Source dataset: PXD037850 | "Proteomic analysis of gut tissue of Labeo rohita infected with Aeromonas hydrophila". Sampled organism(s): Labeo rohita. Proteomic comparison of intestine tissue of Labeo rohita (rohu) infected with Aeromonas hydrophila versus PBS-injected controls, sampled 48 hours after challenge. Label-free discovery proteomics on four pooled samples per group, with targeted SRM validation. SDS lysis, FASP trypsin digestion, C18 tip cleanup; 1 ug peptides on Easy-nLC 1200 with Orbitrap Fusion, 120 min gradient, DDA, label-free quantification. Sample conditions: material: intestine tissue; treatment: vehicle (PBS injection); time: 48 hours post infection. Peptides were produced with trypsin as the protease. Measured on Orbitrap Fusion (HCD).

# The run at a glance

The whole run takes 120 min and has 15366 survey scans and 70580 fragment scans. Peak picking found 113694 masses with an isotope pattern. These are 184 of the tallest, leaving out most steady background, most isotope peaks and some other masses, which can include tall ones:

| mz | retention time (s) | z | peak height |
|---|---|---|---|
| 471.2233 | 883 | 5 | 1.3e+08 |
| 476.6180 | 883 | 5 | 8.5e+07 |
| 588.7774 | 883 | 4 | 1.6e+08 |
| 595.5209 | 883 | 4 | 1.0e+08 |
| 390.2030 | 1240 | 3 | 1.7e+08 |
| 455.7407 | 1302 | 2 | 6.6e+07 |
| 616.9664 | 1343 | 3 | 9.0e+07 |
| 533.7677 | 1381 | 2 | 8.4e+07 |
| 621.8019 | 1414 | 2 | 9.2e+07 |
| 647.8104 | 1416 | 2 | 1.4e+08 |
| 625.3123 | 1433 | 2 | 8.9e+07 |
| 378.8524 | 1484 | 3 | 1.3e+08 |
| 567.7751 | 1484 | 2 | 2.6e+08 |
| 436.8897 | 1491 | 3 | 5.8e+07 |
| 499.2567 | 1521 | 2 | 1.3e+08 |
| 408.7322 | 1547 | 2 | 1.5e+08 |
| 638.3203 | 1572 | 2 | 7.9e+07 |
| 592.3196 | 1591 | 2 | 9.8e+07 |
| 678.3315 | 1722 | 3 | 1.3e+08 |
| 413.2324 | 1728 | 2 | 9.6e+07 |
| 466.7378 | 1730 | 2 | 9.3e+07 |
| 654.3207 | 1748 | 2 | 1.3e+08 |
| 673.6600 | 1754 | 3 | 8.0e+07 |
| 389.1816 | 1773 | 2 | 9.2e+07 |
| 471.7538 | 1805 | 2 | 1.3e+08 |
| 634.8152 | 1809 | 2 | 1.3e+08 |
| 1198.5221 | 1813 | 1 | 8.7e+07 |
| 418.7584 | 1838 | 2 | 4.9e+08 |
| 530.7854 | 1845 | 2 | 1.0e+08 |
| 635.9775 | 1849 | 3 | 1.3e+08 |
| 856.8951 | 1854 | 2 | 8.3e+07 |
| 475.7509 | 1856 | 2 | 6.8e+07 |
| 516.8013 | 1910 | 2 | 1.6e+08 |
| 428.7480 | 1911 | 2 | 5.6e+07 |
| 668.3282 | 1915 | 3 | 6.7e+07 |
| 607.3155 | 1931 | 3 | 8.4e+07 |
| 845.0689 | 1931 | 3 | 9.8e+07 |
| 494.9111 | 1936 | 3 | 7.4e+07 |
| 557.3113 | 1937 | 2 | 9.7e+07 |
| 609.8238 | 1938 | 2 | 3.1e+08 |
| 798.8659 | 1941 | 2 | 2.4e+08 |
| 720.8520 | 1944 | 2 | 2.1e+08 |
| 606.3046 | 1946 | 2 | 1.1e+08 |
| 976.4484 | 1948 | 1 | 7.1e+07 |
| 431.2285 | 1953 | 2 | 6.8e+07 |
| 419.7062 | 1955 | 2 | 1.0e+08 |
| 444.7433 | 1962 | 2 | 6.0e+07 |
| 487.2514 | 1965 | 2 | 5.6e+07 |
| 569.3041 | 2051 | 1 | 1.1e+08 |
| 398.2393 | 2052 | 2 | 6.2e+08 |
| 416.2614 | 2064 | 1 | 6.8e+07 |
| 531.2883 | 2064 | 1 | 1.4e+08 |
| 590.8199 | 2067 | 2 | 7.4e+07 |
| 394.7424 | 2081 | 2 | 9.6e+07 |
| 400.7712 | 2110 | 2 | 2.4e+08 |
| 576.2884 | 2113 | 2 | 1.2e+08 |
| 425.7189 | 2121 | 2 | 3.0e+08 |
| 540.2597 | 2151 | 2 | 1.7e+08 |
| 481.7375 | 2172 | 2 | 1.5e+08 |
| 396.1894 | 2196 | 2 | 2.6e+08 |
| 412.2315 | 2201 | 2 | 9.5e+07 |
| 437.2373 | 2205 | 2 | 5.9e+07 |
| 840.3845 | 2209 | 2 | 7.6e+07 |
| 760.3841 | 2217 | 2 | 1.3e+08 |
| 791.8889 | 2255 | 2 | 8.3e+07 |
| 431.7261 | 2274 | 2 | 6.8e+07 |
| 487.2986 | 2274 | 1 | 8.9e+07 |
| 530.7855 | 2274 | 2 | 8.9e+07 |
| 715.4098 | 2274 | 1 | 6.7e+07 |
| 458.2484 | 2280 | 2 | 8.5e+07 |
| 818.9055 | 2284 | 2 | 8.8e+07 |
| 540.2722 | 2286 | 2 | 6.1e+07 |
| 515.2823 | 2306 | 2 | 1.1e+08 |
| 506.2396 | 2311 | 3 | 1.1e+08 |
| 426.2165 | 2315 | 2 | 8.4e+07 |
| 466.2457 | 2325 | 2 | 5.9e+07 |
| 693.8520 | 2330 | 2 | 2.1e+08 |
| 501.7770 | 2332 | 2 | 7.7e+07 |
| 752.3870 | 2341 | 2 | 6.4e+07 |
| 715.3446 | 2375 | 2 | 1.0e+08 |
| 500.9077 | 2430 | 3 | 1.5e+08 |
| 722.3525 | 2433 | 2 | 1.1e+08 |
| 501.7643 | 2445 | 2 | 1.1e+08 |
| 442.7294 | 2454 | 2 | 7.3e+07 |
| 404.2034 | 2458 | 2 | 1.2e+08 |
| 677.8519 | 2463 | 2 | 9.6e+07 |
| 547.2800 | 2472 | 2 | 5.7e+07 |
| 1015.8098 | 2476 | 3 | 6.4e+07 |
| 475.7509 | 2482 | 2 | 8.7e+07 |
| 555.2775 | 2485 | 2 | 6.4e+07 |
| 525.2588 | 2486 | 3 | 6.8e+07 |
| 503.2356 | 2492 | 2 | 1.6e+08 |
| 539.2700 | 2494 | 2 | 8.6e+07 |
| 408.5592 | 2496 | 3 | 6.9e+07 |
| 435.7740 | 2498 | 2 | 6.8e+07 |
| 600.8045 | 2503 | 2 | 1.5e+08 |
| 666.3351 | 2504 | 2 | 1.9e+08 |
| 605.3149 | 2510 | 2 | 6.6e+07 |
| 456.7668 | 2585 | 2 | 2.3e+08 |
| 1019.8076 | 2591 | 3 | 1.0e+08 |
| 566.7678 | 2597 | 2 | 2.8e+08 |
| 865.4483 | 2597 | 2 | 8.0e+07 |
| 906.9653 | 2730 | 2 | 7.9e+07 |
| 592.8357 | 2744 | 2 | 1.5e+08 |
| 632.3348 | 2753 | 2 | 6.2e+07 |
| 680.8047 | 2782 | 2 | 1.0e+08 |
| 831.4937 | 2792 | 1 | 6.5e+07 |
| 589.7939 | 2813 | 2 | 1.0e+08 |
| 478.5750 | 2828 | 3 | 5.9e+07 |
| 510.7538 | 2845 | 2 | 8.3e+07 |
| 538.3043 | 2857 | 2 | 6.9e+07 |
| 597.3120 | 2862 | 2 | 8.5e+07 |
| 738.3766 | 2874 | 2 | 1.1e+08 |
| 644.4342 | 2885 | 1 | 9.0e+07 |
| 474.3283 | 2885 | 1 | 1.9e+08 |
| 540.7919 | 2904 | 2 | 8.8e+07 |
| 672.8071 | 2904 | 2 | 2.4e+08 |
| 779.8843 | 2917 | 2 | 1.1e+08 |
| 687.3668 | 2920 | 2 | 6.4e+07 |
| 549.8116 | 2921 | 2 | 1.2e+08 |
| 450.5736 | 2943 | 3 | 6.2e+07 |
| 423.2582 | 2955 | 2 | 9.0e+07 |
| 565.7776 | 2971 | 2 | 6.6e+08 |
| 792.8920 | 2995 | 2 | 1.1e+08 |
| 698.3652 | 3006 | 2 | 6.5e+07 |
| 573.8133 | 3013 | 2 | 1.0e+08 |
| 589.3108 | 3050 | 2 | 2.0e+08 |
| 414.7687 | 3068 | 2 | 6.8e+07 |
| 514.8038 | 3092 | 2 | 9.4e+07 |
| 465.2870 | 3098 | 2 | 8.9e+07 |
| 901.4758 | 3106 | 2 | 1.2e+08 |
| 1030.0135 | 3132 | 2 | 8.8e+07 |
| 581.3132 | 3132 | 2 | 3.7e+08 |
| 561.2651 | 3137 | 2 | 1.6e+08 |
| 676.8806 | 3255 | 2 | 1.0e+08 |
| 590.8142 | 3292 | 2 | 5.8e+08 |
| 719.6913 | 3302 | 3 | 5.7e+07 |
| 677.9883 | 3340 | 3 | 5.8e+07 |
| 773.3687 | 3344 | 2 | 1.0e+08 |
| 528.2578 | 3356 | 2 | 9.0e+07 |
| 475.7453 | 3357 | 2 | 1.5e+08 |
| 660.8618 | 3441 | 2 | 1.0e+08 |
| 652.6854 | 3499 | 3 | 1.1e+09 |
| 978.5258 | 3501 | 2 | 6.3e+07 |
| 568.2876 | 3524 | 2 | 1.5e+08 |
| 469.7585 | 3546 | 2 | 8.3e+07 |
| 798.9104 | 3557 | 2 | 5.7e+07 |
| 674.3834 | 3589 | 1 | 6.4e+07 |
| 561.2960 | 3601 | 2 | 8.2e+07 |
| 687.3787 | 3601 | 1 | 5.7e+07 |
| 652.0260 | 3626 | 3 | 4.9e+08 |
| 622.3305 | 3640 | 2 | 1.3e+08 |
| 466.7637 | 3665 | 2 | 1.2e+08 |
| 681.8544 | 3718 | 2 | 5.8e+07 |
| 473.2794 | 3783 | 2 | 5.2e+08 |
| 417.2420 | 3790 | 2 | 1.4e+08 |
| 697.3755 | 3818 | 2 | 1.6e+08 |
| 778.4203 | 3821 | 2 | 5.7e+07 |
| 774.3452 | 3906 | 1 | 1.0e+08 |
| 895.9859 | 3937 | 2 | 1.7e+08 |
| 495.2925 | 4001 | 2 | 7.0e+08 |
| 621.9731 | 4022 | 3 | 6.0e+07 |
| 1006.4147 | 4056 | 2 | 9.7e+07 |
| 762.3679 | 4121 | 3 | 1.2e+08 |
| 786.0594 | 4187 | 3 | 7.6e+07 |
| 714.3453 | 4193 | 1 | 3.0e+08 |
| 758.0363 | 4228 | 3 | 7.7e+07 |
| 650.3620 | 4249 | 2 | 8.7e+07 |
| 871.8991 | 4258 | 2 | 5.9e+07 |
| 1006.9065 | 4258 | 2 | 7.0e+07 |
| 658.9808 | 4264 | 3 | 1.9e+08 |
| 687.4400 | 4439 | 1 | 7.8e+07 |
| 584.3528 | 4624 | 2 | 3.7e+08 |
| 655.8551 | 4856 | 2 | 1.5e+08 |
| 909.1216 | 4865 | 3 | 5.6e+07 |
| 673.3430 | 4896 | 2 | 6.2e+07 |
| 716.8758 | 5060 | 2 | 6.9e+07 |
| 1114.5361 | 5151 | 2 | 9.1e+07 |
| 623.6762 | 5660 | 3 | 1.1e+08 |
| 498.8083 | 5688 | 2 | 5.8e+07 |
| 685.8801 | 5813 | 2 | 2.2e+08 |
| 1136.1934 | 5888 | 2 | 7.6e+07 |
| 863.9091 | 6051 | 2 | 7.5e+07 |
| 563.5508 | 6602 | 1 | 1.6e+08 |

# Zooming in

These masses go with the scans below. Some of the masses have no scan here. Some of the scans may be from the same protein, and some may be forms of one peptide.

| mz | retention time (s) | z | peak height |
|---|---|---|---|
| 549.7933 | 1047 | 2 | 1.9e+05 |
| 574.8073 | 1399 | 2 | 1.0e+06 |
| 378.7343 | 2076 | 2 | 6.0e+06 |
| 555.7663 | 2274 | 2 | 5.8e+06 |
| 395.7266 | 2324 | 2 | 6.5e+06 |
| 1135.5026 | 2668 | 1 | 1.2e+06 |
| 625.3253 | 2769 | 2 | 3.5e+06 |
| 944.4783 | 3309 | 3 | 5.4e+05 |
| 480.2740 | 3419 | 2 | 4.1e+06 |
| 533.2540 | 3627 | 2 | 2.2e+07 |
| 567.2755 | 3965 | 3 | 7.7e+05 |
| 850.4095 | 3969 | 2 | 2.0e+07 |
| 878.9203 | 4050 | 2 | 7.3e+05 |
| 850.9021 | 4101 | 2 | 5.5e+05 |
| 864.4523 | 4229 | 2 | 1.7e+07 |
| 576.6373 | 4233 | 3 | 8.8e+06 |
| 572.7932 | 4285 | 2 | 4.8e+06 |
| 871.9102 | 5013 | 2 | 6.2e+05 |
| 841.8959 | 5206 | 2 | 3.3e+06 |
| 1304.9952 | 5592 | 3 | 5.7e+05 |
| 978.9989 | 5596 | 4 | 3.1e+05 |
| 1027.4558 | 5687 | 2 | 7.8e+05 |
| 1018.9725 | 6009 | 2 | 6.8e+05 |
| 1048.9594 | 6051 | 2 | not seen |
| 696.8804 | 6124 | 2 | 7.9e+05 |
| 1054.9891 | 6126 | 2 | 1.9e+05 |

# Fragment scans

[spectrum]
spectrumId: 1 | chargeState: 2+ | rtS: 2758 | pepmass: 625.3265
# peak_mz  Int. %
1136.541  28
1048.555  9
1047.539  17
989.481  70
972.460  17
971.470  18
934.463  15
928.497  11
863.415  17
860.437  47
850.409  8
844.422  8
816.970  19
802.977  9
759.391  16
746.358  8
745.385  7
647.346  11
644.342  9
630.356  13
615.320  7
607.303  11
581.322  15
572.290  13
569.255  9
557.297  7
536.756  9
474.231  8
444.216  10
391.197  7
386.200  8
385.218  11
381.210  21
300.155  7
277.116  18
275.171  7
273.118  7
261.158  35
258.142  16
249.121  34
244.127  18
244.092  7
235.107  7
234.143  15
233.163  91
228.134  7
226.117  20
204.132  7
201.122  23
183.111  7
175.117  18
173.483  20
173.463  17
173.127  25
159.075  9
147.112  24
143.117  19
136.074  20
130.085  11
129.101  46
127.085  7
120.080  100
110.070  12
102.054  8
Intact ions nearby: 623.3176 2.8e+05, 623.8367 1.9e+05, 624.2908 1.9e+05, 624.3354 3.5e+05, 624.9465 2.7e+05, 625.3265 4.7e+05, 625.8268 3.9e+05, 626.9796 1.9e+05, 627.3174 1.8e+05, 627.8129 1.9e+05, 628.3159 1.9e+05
Best candidate: IFETENLQQK, probability 0.99
Source protein: Glutathione S-transferase A (H4Q32_006665, A0ABQ8LRI5)
Ion assignments: immonium E 102.054, immonium F 120.080, y1-H2O 129.101, y1-NH3 130.085, y1 147.112, int(NL) 228.134, a2 233.163, int(EN) 244.092, int(FE-CO) 249.121, y2-NH3 258.142, b2 261.158, y2 275.171, int(FE) 277.116, y3-H2O 385.218, y3-NH3 386.200, y5 630.356, y6 759.391, y7 860.437, y8-H2O 971.470, y8-NH3 972.460, y8 989.481, y9 1136.541

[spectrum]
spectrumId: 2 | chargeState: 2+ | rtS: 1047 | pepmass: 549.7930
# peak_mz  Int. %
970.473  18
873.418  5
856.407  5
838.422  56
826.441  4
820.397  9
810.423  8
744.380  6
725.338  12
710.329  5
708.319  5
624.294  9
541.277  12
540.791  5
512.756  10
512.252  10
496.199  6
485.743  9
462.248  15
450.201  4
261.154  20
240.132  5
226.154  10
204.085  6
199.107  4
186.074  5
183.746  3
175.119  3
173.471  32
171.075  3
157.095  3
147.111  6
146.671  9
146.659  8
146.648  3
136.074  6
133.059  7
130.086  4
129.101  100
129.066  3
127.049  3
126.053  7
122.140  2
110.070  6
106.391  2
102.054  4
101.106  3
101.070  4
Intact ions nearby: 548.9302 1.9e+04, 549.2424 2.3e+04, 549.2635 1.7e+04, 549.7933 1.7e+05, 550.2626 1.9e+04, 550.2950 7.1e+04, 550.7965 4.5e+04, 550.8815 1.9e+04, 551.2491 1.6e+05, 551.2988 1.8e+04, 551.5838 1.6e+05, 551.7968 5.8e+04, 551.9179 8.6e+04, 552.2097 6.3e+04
Best candidate: KPEGPDTLKN, probability 0.99
Source protein: Glutathione S-transferase A (H4Q32_006665, A0ABQ8LRI5)
Ion assignments: a1 101.106, immonium E 102.054, y1 133.059, b2 226.154, y2 261.154, y9(2+) 485.743, int(PEGPD) 496.199, precursor-NH3(2+) 541.277, b6 624.294, b7-NH3 708.319, b7 725.338, y7 744.380, a8 810.423, b8 838.422, y8-NH3 856.407, y8 873.418, y9 970.473

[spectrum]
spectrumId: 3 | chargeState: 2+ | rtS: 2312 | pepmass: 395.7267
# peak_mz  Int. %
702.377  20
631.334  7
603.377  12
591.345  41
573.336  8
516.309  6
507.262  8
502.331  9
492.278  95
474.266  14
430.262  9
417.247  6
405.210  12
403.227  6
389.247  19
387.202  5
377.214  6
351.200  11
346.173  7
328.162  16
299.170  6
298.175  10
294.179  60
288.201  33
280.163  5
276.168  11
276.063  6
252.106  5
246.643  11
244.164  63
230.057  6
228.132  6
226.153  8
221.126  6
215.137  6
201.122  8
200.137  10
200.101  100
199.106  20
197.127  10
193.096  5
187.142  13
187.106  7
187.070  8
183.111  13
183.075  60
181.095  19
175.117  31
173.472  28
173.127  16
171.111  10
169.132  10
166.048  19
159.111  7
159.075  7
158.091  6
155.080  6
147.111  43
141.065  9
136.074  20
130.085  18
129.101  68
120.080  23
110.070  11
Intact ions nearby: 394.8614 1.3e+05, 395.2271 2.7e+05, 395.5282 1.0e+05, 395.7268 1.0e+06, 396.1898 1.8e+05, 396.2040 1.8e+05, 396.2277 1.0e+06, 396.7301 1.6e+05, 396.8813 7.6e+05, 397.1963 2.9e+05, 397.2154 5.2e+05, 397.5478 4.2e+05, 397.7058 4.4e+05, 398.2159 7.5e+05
Best candidate: AQVPTFK, probability 0.95
Source protein: Glutathione S-transferase A (H4Q32_006665, A0ABQ8LRI5)
Ion assignments: immonium F 120.080, y1-H2O 129.101, y1-NH3 130.085, y1 147.111, int(VP-CO) 169.132, int(PT-CO) 171.111, int(PT-H2O) 181.095, b2-NH3 183.075, int(VP) 197.127, int(PT) 199.106, b2 200.101, int(QV-CO) 200.137, int(QV) 228.132, y4(2+) 246.643, y2-H2O 276.168, int(VPT-H2O) 280.163, y2 294.179, int(VPT) 298.175, b3 299.170, int(PTF-H2O) 328.162, int(PTF) 346.173, y6-H2O(2+) 351.200, y3-H2O 377.214, y4-H2O 474.266, y4 492.278, y5-H2O 573.336, y5 591.345, y6-NH3 702.377

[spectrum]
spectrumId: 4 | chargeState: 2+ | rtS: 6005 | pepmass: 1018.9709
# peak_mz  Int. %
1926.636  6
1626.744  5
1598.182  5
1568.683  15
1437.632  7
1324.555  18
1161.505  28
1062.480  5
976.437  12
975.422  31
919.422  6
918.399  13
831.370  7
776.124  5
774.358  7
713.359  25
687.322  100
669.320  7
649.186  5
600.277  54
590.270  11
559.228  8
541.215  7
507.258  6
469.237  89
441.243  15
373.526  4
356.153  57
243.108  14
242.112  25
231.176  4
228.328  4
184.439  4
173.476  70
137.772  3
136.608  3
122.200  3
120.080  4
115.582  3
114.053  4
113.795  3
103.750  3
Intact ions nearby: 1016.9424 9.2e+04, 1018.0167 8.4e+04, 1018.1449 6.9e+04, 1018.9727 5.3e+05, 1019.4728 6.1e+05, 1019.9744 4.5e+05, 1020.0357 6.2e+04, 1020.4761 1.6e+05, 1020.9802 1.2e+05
Best candidate: (ac)-AQNIMLYWGSGSPPC(cam)WK, probability 0.99
Source protein: Glutathione S-transferase A (H4Q32_006665, A0ABQ8LRI5)
Ion assignments: b1 114.053, b2 242.112, int(QN) 243.108, b3 356.153, a4 441.243, b4 469.237, int(PPC(cam)W) 541.215, y4 590.270, b5 600.277, y5 687.322, b6 713.359, y6 774.358, y7 831.370, y8 918.399, y9 975.422, b8 1062.480, y10 1161.505, y11 1324.555, y12 1437.632, y13 1568.683

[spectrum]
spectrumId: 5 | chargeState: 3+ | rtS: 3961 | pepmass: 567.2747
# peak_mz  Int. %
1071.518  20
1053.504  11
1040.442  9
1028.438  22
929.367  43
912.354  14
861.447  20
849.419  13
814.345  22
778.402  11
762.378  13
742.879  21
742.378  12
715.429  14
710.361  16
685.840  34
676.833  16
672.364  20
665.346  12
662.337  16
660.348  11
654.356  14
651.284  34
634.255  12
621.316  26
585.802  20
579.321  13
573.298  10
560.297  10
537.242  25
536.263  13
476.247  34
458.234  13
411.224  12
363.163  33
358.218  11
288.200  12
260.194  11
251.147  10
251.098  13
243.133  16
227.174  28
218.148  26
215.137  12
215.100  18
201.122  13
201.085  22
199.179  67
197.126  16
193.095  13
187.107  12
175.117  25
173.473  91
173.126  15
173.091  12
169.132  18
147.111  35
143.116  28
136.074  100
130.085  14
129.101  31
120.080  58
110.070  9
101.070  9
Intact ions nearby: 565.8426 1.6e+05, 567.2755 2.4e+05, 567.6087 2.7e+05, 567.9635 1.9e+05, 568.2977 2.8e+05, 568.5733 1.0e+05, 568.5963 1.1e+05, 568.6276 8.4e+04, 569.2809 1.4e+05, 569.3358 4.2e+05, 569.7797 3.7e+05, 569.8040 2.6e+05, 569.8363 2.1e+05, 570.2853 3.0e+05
Best candidate: QAYLPVVDYNTC(cam)TR, probability 0.99
Source protein: pancreatic elastase (ROHU_002227, A0A498NIE7)
Ion assignments: a1 101.070, immonium Y 136.074, y1 175.117, b3 363.163, b4-H2O 458.234, b4 476.247, y4 537.242, b5 573.298, y5-NH3 634.255, y5 651.284, b6-H2O 654.356, b6 672.364, y6 814.345, y7 929.367, y8 1028.438

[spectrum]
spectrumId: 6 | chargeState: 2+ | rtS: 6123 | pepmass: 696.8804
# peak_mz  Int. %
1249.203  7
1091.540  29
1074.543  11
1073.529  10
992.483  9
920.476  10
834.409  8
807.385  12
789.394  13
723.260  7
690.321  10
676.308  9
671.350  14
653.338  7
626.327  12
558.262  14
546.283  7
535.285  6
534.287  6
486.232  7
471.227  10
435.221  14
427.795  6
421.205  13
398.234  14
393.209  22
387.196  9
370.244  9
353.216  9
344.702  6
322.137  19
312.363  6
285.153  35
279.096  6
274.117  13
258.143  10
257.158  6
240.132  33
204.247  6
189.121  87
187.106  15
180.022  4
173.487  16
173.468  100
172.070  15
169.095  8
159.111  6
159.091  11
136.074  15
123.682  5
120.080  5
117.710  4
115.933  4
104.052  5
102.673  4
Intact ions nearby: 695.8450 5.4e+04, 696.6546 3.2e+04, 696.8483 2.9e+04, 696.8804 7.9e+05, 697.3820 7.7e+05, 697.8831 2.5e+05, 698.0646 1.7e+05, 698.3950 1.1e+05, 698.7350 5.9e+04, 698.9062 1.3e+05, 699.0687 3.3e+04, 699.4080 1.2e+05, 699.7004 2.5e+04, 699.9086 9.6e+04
Best candidate: VSAYISWINGIIG, probability 0.99
Source protein: pancreatic elastase (ROHU_002227, A0A498NIE7)
Ion assignments: immonium Y 136.074, immonium W 159.091, a2 159.111, b2-H2O 169.095, b2 187.106, y2 189.121, b3-H2O 240.132, b3 258.143, int(ING) 285.153, int(SAY) 322.137, int(ISW) 387.196, a4 393.209, int(INGI) 398.234, b4 421.205, int(SAYI) 435.221, int(WING) 471.227, b5 534.287, b8 920.476, b10-H2O 1073.529, b10 1091.540

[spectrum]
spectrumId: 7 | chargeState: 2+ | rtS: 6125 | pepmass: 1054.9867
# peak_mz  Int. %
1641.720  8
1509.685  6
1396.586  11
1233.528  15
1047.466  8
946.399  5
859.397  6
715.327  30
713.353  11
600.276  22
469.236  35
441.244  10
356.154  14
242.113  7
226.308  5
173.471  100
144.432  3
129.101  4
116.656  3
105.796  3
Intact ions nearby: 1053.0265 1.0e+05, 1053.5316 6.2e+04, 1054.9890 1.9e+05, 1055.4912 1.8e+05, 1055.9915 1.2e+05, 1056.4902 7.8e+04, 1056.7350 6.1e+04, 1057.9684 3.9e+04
Best candidate: (ac)-AQNIMLYWTSGSPPC(cam)WR, probability 0.99
Source protein: Glutathione S-transferase A (H4Q32_006665, A0ABQ8LRI5)
Ion assignments: b2 242.113, b3 356.154, a4 441.244, b4 469.236, b5 600.276, b6 713.353, y5 715.327, y7 859.397, y8 946.399, y9 1047.466, y10 1233.528, y11 1396.586, y12 1509.685

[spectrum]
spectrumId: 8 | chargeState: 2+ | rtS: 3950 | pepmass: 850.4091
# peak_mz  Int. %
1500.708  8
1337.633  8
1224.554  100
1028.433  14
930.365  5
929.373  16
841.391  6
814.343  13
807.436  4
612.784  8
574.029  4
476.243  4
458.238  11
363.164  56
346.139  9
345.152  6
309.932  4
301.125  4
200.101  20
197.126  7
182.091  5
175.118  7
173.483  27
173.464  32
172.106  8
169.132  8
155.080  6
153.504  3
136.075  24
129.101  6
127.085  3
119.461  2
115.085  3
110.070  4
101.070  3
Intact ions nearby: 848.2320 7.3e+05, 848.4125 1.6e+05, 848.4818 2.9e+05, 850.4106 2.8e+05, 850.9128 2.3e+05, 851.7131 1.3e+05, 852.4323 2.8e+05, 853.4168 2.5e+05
The same neutral mass as scan 5, at another charge and at about the same time. Shared peaks include scan 5's b3, b4, y1, y6, y7 and y8.
Best candidate: QAYLPVVDYNTC(cam)TR, probability 0.99
Source protein: pancreatic elastase (ROHU_002227, A0A498NIE7)
Ion assignments: a1 101.070, immonium Y 136.075, int(PV-CO) 169.132, a2 172.106, y1 175.118, b2-H2O 182.091, int(PV) 197.126, b2 200.101, b3-H2O 345.152, b3-NH3 346.139, b3 363.164, b4-H2O 458.238, b4 476.243, y10(2+) 612.784, y6 814.343, precursor-H2O(2+) 841.391, y7 929.373, y8 1028.433, y10 1224.554, y11 1337.633, y12 1500.708

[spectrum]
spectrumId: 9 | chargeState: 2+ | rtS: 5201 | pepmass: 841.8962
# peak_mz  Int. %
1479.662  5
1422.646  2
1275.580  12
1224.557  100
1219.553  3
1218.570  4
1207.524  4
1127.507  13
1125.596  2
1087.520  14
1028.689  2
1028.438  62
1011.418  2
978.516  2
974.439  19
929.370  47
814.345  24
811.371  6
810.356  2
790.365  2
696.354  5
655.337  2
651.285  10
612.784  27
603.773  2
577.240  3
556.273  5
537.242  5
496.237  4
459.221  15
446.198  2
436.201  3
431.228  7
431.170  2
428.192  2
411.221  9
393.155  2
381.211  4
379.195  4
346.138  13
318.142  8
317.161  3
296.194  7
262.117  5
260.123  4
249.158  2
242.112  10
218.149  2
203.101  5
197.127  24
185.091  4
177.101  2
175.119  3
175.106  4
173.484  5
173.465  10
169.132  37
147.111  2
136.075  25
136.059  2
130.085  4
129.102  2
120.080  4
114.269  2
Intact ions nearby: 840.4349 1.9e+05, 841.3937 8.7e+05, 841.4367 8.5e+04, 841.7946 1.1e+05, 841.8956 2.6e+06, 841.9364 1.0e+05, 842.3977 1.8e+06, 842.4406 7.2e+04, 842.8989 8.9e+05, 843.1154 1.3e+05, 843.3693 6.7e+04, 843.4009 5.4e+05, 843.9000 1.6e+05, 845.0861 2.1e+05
Against scan 5, this peptide measures about 17.02 Da lighter. The peaks in common include scan 5's y1, y4, y5, y6, y7 and y8. Shifted by that mass: that scan's b3 to 346.138, b4 to 459.221, b5 to 556.273, b6 to 655.337.
Best candidate: (pyro)-QAYLPVVDYNTC(cam)TR, probability 0.99
Source protein: pancreatic elastase (ROHU_002227, A0A498NIE7)
Ion assignments: immonium Y 136.075, int(PV-CO) 169.132, y1 175.119, int(PV) 197.127, int(PVV) 296.194, a3 318.142, b3 346.138, int(PVVD) 411.221, a4 431.228, b4 459.221, y4 537.242, b5 556.273, y10-H2O(2+) 603.773, y10(2+) 612.784, y5 651.285, b6 655.337, y6 814.345, y7 929.370, y8-NH3 1011.418, y8 1028.438, y9 1127.507, y10-NH3 1207.524, y10 1224.557
Likely also present: TTGFGMIYDSLDYAK, charge 2, m/z 841.39; its peaks: y1 147.111, b2 203.101, y2 218.149, b3 260.123, y3 381.211, y4 496.237, y6 696.354, y8 974.439, y9 1087.520, y10 1218.570, y11 1275.580, y12 1422.646

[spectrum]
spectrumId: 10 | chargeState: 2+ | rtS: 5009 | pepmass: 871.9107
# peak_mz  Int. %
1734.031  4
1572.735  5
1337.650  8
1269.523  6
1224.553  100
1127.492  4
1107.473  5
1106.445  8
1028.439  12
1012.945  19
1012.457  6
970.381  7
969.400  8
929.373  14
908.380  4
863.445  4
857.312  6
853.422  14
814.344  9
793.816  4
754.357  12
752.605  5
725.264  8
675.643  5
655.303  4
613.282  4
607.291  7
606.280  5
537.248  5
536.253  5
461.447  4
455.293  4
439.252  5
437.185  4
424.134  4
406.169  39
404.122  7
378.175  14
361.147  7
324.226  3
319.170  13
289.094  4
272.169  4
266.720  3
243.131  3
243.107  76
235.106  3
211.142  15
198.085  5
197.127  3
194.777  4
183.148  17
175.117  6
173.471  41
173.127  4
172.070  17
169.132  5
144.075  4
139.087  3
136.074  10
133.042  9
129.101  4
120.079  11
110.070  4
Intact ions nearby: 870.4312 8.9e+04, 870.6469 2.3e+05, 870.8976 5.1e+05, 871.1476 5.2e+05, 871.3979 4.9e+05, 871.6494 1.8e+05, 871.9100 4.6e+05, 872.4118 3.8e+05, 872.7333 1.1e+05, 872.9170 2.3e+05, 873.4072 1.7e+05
Compared with scan 8, the neutral mass is about 43.00 Da heavier. The peaks in common include scan 8's y1, y6, y7, y8, y10 and y11. Moved by the same mass: that scan's b2 to 243.107, b3 to 406.169.
Best candidate: (carb)-QAYLPVVDYNTC(cam)TR, probability 0.90
Source protein: pancreatic elastase (ROHU_002227, A0A498NIE7)
Ion assignments: immonium C(cam) 133.042, immonium Y 136.074, a1 144.075, int(PV-CO) 169.132, b1 172.070, y1 175.117, int(LP-CO) 183.148, int(PV) 197.127, int(LP) 211.142, int(AY) 235.106, b2 243.107, a3 378.175, b3 406.169, y6 814.344, y7 929.373, y8 1028.439, y10 1224.553, y11 1337.650

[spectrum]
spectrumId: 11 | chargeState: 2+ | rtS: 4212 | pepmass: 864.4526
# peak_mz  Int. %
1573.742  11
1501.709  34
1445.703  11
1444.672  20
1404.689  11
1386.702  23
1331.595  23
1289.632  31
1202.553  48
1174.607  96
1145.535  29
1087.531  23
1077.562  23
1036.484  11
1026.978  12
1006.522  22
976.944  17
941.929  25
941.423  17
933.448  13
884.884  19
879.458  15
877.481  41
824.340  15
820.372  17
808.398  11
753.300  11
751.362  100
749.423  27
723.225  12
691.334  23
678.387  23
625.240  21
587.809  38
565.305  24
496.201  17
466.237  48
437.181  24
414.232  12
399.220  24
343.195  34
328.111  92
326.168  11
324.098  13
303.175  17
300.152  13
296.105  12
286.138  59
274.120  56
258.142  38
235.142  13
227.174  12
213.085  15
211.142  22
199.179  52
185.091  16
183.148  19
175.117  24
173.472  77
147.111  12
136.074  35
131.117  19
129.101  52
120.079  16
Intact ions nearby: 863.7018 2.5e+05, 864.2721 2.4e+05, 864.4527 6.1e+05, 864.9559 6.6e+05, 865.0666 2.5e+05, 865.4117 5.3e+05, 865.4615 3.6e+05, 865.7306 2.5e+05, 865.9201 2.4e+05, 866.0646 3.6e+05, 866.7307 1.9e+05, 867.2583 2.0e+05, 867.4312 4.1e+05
Best candidate: LIPDDPAEQALVYQR, probability 0.99
Source protein: Glutathione S-transferase A (H4Q32_006665, A0ABQ8LRI5)
Ion assignments: immonium Y 136.074, y1 175.117, a2 199.179, b2 227.174, y2 303.175, int(IPD) 326.168, int(PDD) 328.111, y3 466.237, int(PDDPA) 496.201, y4 565.305, y10(2+) 587.809, int(PDDPAE) 625.240, y5 678.387, y6 749.423, y13(2+) 751.362, y7 877.481, y8 1006.522, y9 1077.562, y10 1174.607, y11 1289.632, y13 1501.709

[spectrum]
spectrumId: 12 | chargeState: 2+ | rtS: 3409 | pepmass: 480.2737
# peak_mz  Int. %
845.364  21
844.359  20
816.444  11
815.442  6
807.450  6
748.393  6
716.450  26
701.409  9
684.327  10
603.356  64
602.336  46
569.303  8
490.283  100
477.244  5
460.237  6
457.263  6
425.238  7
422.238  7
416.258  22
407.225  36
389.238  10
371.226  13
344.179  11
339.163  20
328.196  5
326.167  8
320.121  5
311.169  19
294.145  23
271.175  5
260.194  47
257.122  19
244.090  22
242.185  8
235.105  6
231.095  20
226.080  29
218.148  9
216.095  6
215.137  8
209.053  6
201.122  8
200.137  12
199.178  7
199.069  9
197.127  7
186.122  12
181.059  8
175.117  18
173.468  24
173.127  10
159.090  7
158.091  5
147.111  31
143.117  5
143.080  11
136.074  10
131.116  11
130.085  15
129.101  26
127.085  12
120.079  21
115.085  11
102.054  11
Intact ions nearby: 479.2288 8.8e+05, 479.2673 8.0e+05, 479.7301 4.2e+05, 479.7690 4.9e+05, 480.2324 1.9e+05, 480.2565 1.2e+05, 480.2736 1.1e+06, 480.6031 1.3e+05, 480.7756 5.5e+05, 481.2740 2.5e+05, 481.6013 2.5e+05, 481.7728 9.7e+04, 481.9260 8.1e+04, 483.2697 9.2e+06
Best candidate: ENLITELK, probability 0.99
Source protein: Glutathione S-transferase A (H4Q32_006665, A0ABQ8LRI5)
Ion assignments: a1 102.054, y1-H2O 129.101, y1-NH3 130.085, y1 147.111, a2 216.095, b2-H2O 226.080, y2-H2O 242.185, b2 244.090, y2 260.194, int(ITE-H2O) 326.167, b3-H2O 339.163, int(ITE) 344.179, y3-H2O 371.226, y3 389.238, int(LITE) 457.263, y4 490.283, y6 716.450
Likely also present: AANVWGALR, charge 2, m/z 479.27; its peaks: b2 143.080, y1 175.117, b3 257.122, y4 416.258, y5 602.336, y7 815.442

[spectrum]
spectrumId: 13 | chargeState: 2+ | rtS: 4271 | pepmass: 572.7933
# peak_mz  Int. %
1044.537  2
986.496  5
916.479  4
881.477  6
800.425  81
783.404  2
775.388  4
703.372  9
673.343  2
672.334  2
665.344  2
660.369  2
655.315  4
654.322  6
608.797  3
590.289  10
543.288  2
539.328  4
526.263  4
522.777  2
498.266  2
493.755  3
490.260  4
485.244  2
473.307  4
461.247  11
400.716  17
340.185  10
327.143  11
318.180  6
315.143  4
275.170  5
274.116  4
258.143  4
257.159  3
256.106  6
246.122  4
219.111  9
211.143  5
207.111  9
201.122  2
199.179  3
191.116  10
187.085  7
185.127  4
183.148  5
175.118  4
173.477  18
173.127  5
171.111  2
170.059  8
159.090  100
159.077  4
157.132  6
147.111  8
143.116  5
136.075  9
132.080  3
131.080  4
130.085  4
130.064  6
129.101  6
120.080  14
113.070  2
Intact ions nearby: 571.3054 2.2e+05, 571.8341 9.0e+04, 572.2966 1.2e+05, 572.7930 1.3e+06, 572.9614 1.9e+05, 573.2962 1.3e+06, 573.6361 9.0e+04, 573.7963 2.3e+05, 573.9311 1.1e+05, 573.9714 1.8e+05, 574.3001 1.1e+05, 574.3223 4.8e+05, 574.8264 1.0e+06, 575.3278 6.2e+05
Best candidate: ASWPLEWQK, probability 0.99
Source protein: Glutathione S-transferase A (H4Q32_006665, A0ABQ8LRI5)
Ion assignments: y1-H2O 129.101, y1-NH3 130.085, a2 131.080, y1 147.111, b2 159.077, immonium W 159.090, int(PL-CO) 183.148, int(PL) 211.143, int(SW-CO) 246.122, int(SW-H2O) 256.106, y2-H2O 257.159, y2-NH3 258.143, int(SW) 274.116, y2 275.170, int(WQ) 315.143, b3-H2O 327.143, int(PLE) 340.185, y6(2+) 400.716, y3 461.247, y7-NH3(2+) 485.244, y7(2+) 493.755, int(WPLE) 526.263, y4 590.289, int(PLEWQ) 654.322, y5 703.372, y6-NH3 783.404, y6 800.425, y7 986.496

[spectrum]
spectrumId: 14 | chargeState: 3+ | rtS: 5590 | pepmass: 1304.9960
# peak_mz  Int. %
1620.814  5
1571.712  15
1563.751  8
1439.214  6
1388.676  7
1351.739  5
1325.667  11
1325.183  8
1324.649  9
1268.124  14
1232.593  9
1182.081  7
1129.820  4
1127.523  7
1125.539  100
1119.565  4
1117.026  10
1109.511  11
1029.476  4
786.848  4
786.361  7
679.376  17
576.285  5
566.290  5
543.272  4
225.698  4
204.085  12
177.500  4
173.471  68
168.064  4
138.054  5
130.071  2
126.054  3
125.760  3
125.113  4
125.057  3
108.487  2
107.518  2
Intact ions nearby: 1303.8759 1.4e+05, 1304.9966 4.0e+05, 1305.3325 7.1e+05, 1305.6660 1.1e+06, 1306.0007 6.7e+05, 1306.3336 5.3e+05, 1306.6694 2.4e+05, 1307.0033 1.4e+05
Best candidate: LSTSATLNSYVQLATLPPSGQVLPHNNPC(cam)YITGWGR, probability 0.90
Source protein: pancreatic elastase (ROHU_002227, A0A498NIE7)
Ion assignments: b6-H2O 543.272, int(PPSGQV) 566.290, y5 576.285, y13(2+) 786.361, y9 1109.511, y20-NH3(2+) 1117.026, b11-H2O 1119.565, y20(2+) 1125.539, y21(2+) 1182.081, y22(2+) 1232.593, y23(2+) 1268.124, y24(2+) 1324.649, y25(2+) 1388.676, y13 1571.712

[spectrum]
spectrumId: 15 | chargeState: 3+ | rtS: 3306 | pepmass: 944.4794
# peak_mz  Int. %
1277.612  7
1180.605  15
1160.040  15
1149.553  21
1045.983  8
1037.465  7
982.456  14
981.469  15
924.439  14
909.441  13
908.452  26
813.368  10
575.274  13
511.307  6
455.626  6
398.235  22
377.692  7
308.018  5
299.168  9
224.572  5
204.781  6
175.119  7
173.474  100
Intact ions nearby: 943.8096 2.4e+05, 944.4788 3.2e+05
Best candidate: unassigned

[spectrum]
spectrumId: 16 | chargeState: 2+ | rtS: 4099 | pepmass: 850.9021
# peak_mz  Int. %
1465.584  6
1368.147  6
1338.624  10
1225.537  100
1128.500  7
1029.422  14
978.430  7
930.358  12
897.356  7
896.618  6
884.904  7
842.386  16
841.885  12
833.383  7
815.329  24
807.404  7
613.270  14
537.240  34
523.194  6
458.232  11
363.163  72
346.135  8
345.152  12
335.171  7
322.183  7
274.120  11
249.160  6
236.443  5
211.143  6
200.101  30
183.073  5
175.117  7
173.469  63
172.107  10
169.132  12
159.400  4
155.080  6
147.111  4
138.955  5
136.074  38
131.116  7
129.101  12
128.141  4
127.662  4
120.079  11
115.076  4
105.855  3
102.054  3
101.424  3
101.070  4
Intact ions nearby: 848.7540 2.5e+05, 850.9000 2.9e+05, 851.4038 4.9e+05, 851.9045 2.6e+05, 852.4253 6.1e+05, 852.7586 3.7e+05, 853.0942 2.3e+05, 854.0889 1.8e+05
Against scan 8, this peptide measures about 0.99 Da heavier. The peaks in common include that scan's b2, b3 and y1. Moved by the same mass, divided by the ion's charge: that scan's y6 to 815.329, y7 to 930.358, y8 to 1029.422, y10 to 1225.537, y10(2+) to 613.270.
Best candidate: QAYLPVVDYN(deam)TC(cam)TR, probability 0.98
Source protein: pancreatic elastase (ROHU_002227, A0A498NIE7)
Ion assignments: a1 101.070, immonium Y 136.074, a2 172.107, y1 175.117, b2-NH3 183.073, b2 200.101, int(LP) 211.143, a3 335.171, b3-H2O 345.152, b3-NH3 346.135, b3 363.163, b4-H2O 458.232, y4 537.240, y10(2+) 613.270, y6 815.329, precursor-H2O(2+) 841.885, precursor-NH3(2+) 842.386, y7 930.358, y8 1029.422, y10 1225.537, y11 1338.624

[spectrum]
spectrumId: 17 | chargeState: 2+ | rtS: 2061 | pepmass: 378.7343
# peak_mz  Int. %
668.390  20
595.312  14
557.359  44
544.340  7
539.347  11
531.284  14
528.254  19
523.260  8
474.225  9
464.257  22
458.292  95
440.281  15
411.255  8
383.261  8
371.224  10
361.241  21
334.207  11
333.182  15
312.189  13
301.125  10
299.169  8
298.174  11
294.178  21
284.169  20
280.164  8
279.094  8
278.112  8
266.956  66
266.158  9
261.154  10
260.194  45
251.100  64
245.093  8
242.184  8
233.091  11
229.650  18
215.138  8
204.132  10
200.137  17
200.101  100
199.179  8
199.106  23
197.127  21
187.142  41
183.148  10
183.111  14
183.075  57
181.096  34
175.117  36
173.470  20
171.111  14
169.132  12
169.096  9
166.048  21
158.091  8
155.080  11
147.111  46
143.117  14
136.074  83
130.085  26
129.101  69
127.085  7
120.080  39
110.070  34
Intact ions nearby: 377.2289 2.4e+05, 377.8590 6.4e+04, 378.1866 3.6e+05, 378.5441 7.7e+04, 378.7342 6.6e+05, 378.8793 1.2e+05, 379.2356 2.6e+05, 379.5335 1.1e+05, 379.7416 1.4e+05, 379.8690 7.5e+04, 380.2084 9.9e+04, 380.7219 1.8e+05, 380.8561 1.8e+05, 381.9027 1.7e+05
Best candidate: AQVPTLK, probability 0.98
Source protein: Glutathione S-transferase A (H4Q32_006665, A0ABQ8LRI5)
Ion assignments: y1-H2O 129.101, y1-NH3 130.085, y1 147.111, b2-NH3 183.075, b2 200.101, y4(2+) 229.650, y2-H2O 242.184, y2 260.194, int(VPT-H2O) 280.164, int(PTL-H2O) 294.178, int(VPT) 298.174, b3 299.169, int(PTL) 312.189, y6-H2O(2+) 334.207, y3 361.241, int(VPTL) 411.255, y4-H2O 440.281, y4 458.292, y5-H2O 539.347, y5 557.359, y6-NH3 668.390

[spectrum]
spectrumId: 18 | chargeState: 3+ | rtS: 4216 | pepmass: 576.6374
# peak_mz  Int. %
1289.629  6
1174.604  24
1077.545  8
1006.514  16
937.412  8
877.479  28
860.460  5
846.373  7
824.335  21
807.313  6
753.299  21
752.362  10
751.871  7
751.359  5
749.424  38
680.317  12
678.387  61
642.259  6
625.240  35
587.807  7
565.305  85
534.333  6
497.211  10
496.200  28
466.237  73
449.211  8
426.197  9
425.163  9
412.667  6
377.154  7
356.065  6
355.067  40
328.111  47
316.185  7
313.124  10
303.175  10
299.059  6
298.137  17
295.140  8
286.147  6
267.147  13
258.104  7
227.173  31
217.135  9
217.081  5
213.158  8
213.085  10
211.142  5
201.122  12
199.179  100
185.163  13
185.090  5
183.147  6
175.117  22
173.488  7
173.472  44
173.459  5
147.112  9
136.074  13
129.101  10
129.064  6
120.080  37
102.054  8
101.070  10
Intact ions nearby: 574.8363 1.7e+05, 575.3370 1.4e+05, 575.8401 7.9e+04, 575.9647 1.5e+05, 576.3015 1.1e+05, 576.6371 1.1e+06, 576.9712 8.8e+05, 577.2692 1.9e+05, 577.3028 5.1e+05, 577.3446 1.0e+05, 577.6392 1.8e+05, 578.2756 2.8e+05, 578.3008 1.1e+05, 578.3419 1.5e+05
The same neutral mass as scan 11, at another charge and at about the same time. Shared peaks include that scan's y5, y6, y7, y8, y10, y10(2+), y11 and y13(2+).
Best candidate: LIPDDPAEQALVYQR, probability 0.99
Source protein: Glutathione S-transferase A (H4Q32_006665, A0ABQ8LRI5)
Ion assignments: immonium Q 101.070, immonium E 102.054, immonium Y 136.074, y1 175.117, int(IP-CO) 183.147, int(PD-CO) 185.090, int(LV-CO) 185.163, a2 199.179, int(IP) 211.142, int(PD) 213.085, int(LV) 213.158, b2 227.173, int(EQ) 258.104, y2-NH3 286.147, int(PAE) 298.137, y2 303.175, int(PDD) 328.111, int(PDDP) 425.163, int(PAEQ) 426.197, y3-NH3 449.211, y3 466.237, int(PDDPA) 496.200, y4 565.305, y10(2+) 587.807, int(PDDPAE) 625.240, y5 678.387, y6 749.424, y13(2+) 751.359, y7-NH3 860.460, y7 877.479, y8 1006.514, y10 1174.604, y11 1289.629

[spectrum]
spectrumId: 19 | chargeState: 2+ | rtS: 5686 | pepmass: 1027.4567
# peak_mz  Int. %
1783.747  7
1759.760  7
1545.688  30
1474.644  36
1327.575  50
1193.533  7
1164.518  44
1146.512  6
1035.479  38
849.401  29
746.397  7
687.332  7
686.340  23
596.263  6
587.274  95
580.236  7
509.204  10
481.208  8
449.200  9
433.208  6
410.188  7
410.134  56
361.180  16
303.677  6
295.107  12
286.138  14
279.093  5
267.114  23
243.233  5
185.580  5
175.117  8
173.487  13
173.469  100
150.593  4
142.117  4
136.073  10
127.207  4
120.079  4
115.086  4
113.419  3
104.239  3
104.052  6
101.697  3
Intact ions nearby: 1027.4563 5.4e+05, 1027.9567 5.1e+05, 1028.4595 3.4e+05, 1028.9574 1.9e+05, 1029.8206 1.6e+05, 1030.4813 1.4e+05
Best candidate: MYDVAFYEWYVPEGER, probability 0.99
Source protein: a variant or close relative of Glutathione S-transferase A (H4Q32_006665, A0ABQ8LRI5)
Ion assignments: immonium M 104.052, immonium F 120.079, immonium Y 136.073, y1 175.117, a2 267.114, int(YD) 279.093, int(DVA) 286.138, b2 295.107, y3 361.180, b3 410.134, int(YDVA) 449.200, a4 481.208, b4 509.204, b5 580.236, y5 587.274, y6 686.340, y7 849.401, y8 1035.479, y9-H2O 1146.512, y9 1164.518, y10 1327.575, y11 1474.644, y12 1545.688, y14 1759.760

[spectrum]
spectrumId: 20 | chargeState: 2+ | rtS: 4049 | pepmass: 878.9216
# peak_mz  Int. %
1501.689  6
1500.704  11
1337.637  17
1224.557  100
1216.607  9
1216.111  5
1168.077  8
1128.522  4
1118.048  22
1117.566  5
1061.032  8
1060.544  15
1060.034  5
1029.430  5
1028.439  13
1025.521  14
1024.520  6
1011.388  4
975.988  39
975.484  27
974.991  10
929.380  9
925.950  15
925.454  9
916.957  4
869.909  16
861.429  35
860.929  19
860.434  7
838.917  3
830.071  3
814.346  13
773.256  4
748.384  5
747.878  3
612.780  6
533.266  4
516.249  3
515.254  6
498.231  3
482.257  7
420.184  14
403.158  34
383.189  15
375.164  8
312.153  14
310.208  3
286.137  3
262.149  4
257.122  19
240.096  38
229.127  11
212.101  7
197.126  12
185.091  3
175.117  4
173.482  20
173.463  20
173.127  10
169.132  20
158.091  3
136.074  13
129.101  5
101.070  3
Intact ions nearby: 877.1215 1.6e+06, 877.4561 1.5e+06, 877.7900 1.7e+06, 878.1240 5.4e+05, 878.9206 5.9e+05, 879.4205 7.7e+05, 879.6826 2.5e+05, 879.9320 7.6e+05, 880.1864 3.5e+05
Best candidate: (cam)-QAYLPVVDYNTC(cam)TR, probability 0.45
Source protein: pancreatic elastase (ROHU_002227, A0A498NIE7), if the peptide is right
Ion assignments: immonium Q 101.070, immonium Y 136.074, a1 158.091, int(PV-CO) 169.132, y1 175.117, int(PV) 197.126, a2 229.127, b2-NH3 240.096, b2 257.122, int(LPV) 310.208, b3-NH3 403.158, b3 420.184, b4-H2O 515.254, b4 533.266, y10(2+) 612.780, y6 814.346, precursor-H2O(2+) 869.909, y7 929.380, y8 1028.439, y10 1224.557, y11 1337.637, y12 1500.704

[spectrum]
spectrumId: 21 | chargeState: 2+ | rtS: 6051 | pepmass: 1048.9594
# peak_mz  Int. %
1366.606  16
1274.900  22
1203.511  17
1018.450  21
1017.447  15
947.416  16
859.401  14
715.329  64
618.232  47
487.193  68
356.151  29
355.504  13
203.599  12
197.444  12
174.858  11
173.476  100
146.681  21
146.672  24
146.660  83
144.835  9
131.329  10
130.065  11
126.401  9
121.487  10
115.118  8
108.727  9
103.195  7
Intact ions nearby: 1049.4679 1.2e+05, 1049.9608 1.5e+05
Best candidate: (ac)-AQNMMLYWASGSPPC(cam)WR, probability 0.90
Source protein: Glutathione S-transferase A (H4Q32_006665, A0ABQ8LRI5)
Ion assignments: b3 356.151, b4 487.193, b5 618.232, y5 715.329, y9 1017.447

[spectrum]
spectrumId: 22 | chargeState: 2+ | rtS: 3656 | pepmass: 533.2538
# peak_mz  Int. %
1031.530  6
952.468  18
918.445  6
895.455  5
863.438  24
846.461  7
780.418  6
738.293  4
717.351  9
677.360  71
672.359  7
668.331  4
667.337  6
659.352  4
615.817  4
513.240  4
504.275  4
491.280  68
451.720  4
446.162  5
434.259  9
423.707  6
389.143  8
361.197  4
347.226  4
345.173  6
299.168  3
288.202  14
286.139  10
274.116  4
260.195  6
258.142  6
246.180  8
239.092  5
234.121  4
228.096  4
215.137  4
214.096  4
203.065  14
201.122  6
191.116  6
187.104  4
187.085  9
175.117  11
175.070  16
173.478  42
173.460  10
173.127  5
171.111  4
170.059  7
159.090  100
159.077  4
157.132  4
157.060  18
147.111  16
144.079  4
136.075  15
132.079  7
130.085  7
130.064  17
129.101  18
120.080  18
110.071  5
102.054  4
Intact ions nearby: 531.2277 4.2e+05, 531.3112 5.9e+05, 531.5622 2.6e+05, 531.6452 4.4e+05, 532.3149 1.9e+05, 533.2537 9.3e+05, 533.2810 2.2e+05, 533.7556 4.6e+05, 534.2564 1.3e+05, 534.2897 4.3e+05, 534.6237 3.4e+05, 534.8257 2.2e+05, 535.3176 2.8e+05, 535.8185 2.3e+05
Best candidate: SDWWGSTVK, probability 0.99
Source protein: pancreatic elastase (ROHU_002227, A0A498NIE7)
Ion assignments: y1-H2O 129.101, y1-NH3 130.085, y1 147.111, immonium W 159.090, int(TV-CO) 173.127, a2 175.070, int(TV) 201.122, b2 203.065, y2 246.180, int(GSTV) 345.173, y3 347.226, b3 389.143, y7-NH3(2+) 423.707, y4 434.259, y5 491.280, y6-H2O 659.352, y6 677.360, y7 863.438

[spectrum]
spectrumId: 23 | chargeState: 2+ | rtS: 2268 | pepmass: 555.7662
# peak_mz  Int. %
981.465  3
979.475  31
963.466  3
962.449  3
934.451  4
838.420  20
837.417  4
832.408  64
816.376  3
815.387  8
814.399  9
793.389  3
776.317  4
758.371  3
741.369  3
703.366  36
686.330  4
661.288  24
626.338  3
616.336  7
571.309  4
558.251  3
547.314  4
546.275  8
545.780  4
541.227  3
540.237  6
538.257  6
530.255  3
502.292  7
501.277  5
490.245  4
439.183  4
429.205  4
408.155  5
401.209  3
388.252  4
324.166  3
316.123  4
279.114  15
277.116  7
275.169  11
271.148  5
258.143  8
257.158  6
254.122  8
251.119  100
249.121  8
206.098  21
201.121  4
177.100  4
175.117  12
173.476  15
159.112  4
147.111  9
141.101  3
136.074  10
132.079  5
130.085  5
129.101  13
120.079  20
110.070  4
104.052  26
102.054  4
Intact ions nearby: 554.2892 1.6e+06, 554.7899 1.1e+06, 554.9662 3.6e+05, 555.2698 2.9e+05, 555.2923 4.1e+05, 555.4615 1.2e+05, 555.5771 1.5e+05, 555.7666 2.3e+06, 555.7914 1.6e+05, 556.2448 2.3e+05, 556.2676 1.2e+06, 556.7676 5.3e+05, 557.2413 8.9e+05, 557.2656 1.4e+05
Best candidate: MFESNNLQK, probability 0.99
Source protein: a variant or close relative of Glutathione S-transferase A (H4Q32_006665, A0ABQ8LRI5)
Ion assignments: immonium E 102.054, immonium M 104.052, immonium F 120.079, y1-H2O 129.101, y1-NH3 130.085, y1 147.111, int(FE-CO) 249.121, a2 251.119, y2-H2O 257.158, y2-NH3 258.143, y2 275.169, int(FE) 277.116, b2 279.114, int(SNN) 316.123, y3 388.252, b3 408.155, int(SNNL) 429.205, y8(2+) 490.245, y4 502.292, y5 616.336, y6 703.366, y7-H2O 814.399, y7-NH3 815.387, y7 832.408, y8-NH3 962.449, y8 979.475

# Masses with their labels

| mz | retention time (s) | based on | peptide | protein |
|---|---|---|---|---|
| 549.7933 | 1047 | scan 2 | KPEGPDTLKN | Glutathione S-transferase A (A0ABQ8LRI5) |
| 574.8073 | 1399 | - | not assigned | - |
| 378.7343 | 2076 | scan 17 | AQVPTLK | Glutathione S-transferase A (A0ABQ8LRI5) |
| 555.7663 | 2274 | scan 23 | MFESNNLQK | a variant or close relative of Glutathione S-transferase A (A0ABQ8LRI5) |
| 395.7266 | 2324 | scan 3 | AQVPTFK | Glutathione S-transferase A (A0ABQ8LRI5) |
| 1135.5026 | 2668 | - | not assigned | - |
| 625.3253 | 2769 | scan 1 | IFETENLQQK | Glutathione S-transferase A (A0ABQ8LRI5) |
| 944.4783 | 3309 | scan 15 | not assigned | - |
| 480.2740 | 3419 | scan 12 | ENLITELK | Glutathione S-transferase A (A0ABQ8LRI5) |
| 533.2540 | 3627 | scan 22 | SDWWGSTVK | pancreatic elastase (A0A498NIE7) |
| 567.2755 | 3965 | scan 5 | QAYLPVVDYNTC(cam)TR | pancreatic elastase (A0A498NIE7) |
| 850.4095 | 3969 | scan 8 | QAYLPVVDYNTC(cam)TR | pancreatic elastase (A0A498NIE7) |
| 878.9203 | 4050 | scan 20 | (cam)-QAYLPVVDYNTC(cam)TR (only a guess) | pancreatic elastase (A0A498NIE7), if the peptide is right |
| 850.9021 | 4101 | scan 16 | QAYLPVVDYN(deam)TC(cam)TR | pancreatic elastase (A0A498NIE7) |
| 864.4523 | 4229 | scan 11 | LIPDDPAEQALVYQR | Glutathione S-transferase A (A0ABQ8LRI5) |
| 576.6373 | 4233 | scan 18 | LIPDDPAEQALVYQR | Glutathione S-transferase A (A0ABQ8LRI5) |
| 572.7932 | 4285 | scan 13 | ASWPLEWQK | Glutathione S-transferase A (A0ABQ8LRI5) |
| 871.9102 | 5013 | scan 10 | (carb)-QAYLPVVDYNTC(cam)TR | pancreatic elastase (A0A498NIE7) |
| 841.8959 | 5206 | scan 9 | (pyro)-QAYLPVVDYNTC(cam)TR | pancreatic elastase (A0A498NIE7) |
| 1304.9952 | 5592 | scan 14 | LSTSATLNSYVQLATLPPSGQVLPHNNPC(cam)YITGWGR | pancreatic elastase (A0A498NIE7) |
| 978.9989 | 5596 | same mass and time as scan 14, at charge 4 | LSTSATLNSYVQLATLPPSGQVLPHNNPC(cam)YITGWGR | pancreatic elastase (A0A498NIE7) |
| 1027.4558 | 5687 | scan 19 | MYDVAFYEWYVPEGER | a variant or close relative of Glutathione S-transferase A (A0ABQ8LRI5) |
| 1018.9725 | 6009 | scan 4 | (ac)-AQNIMLYWGSGSPPC(cam)WK | Glutathione S-transferase A (A0ABQ8LRI5) |
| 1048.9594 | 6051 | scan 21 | (ac)-AQNMMLYWASGSPPC(cam)WR | Glutathione S-transferase A (A0ABQ8LRI5) |
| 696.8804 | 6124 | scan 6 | VSAYISWINGIIG | pancreatic elastase (A0A498NIE7) |
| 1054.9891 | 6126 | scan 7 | (ac)-AQNIMLYWTSGSPPC(cam)WR | Glutathione S-transferase A (A0ABQ8LRI5) |

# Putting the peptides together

- Scans 1, 2, 3, 4, 7, 11, 12, 13, 17, 18, 19, 21 and 23: 12 peptides of Glutathione S-transferase A (H4Q32_006665, A0ABQ8LRI5) or of its close relatives.
- Scans 5, 6, 8, 9, 10, 14, 16 and 22: 4 peptides of pancreatic elastase (ROHU_002227, A0A498NIE7). These scans cover residues 128-163, 176-198 and 254-266 of its 266 residues. Scan 20 may belong here too.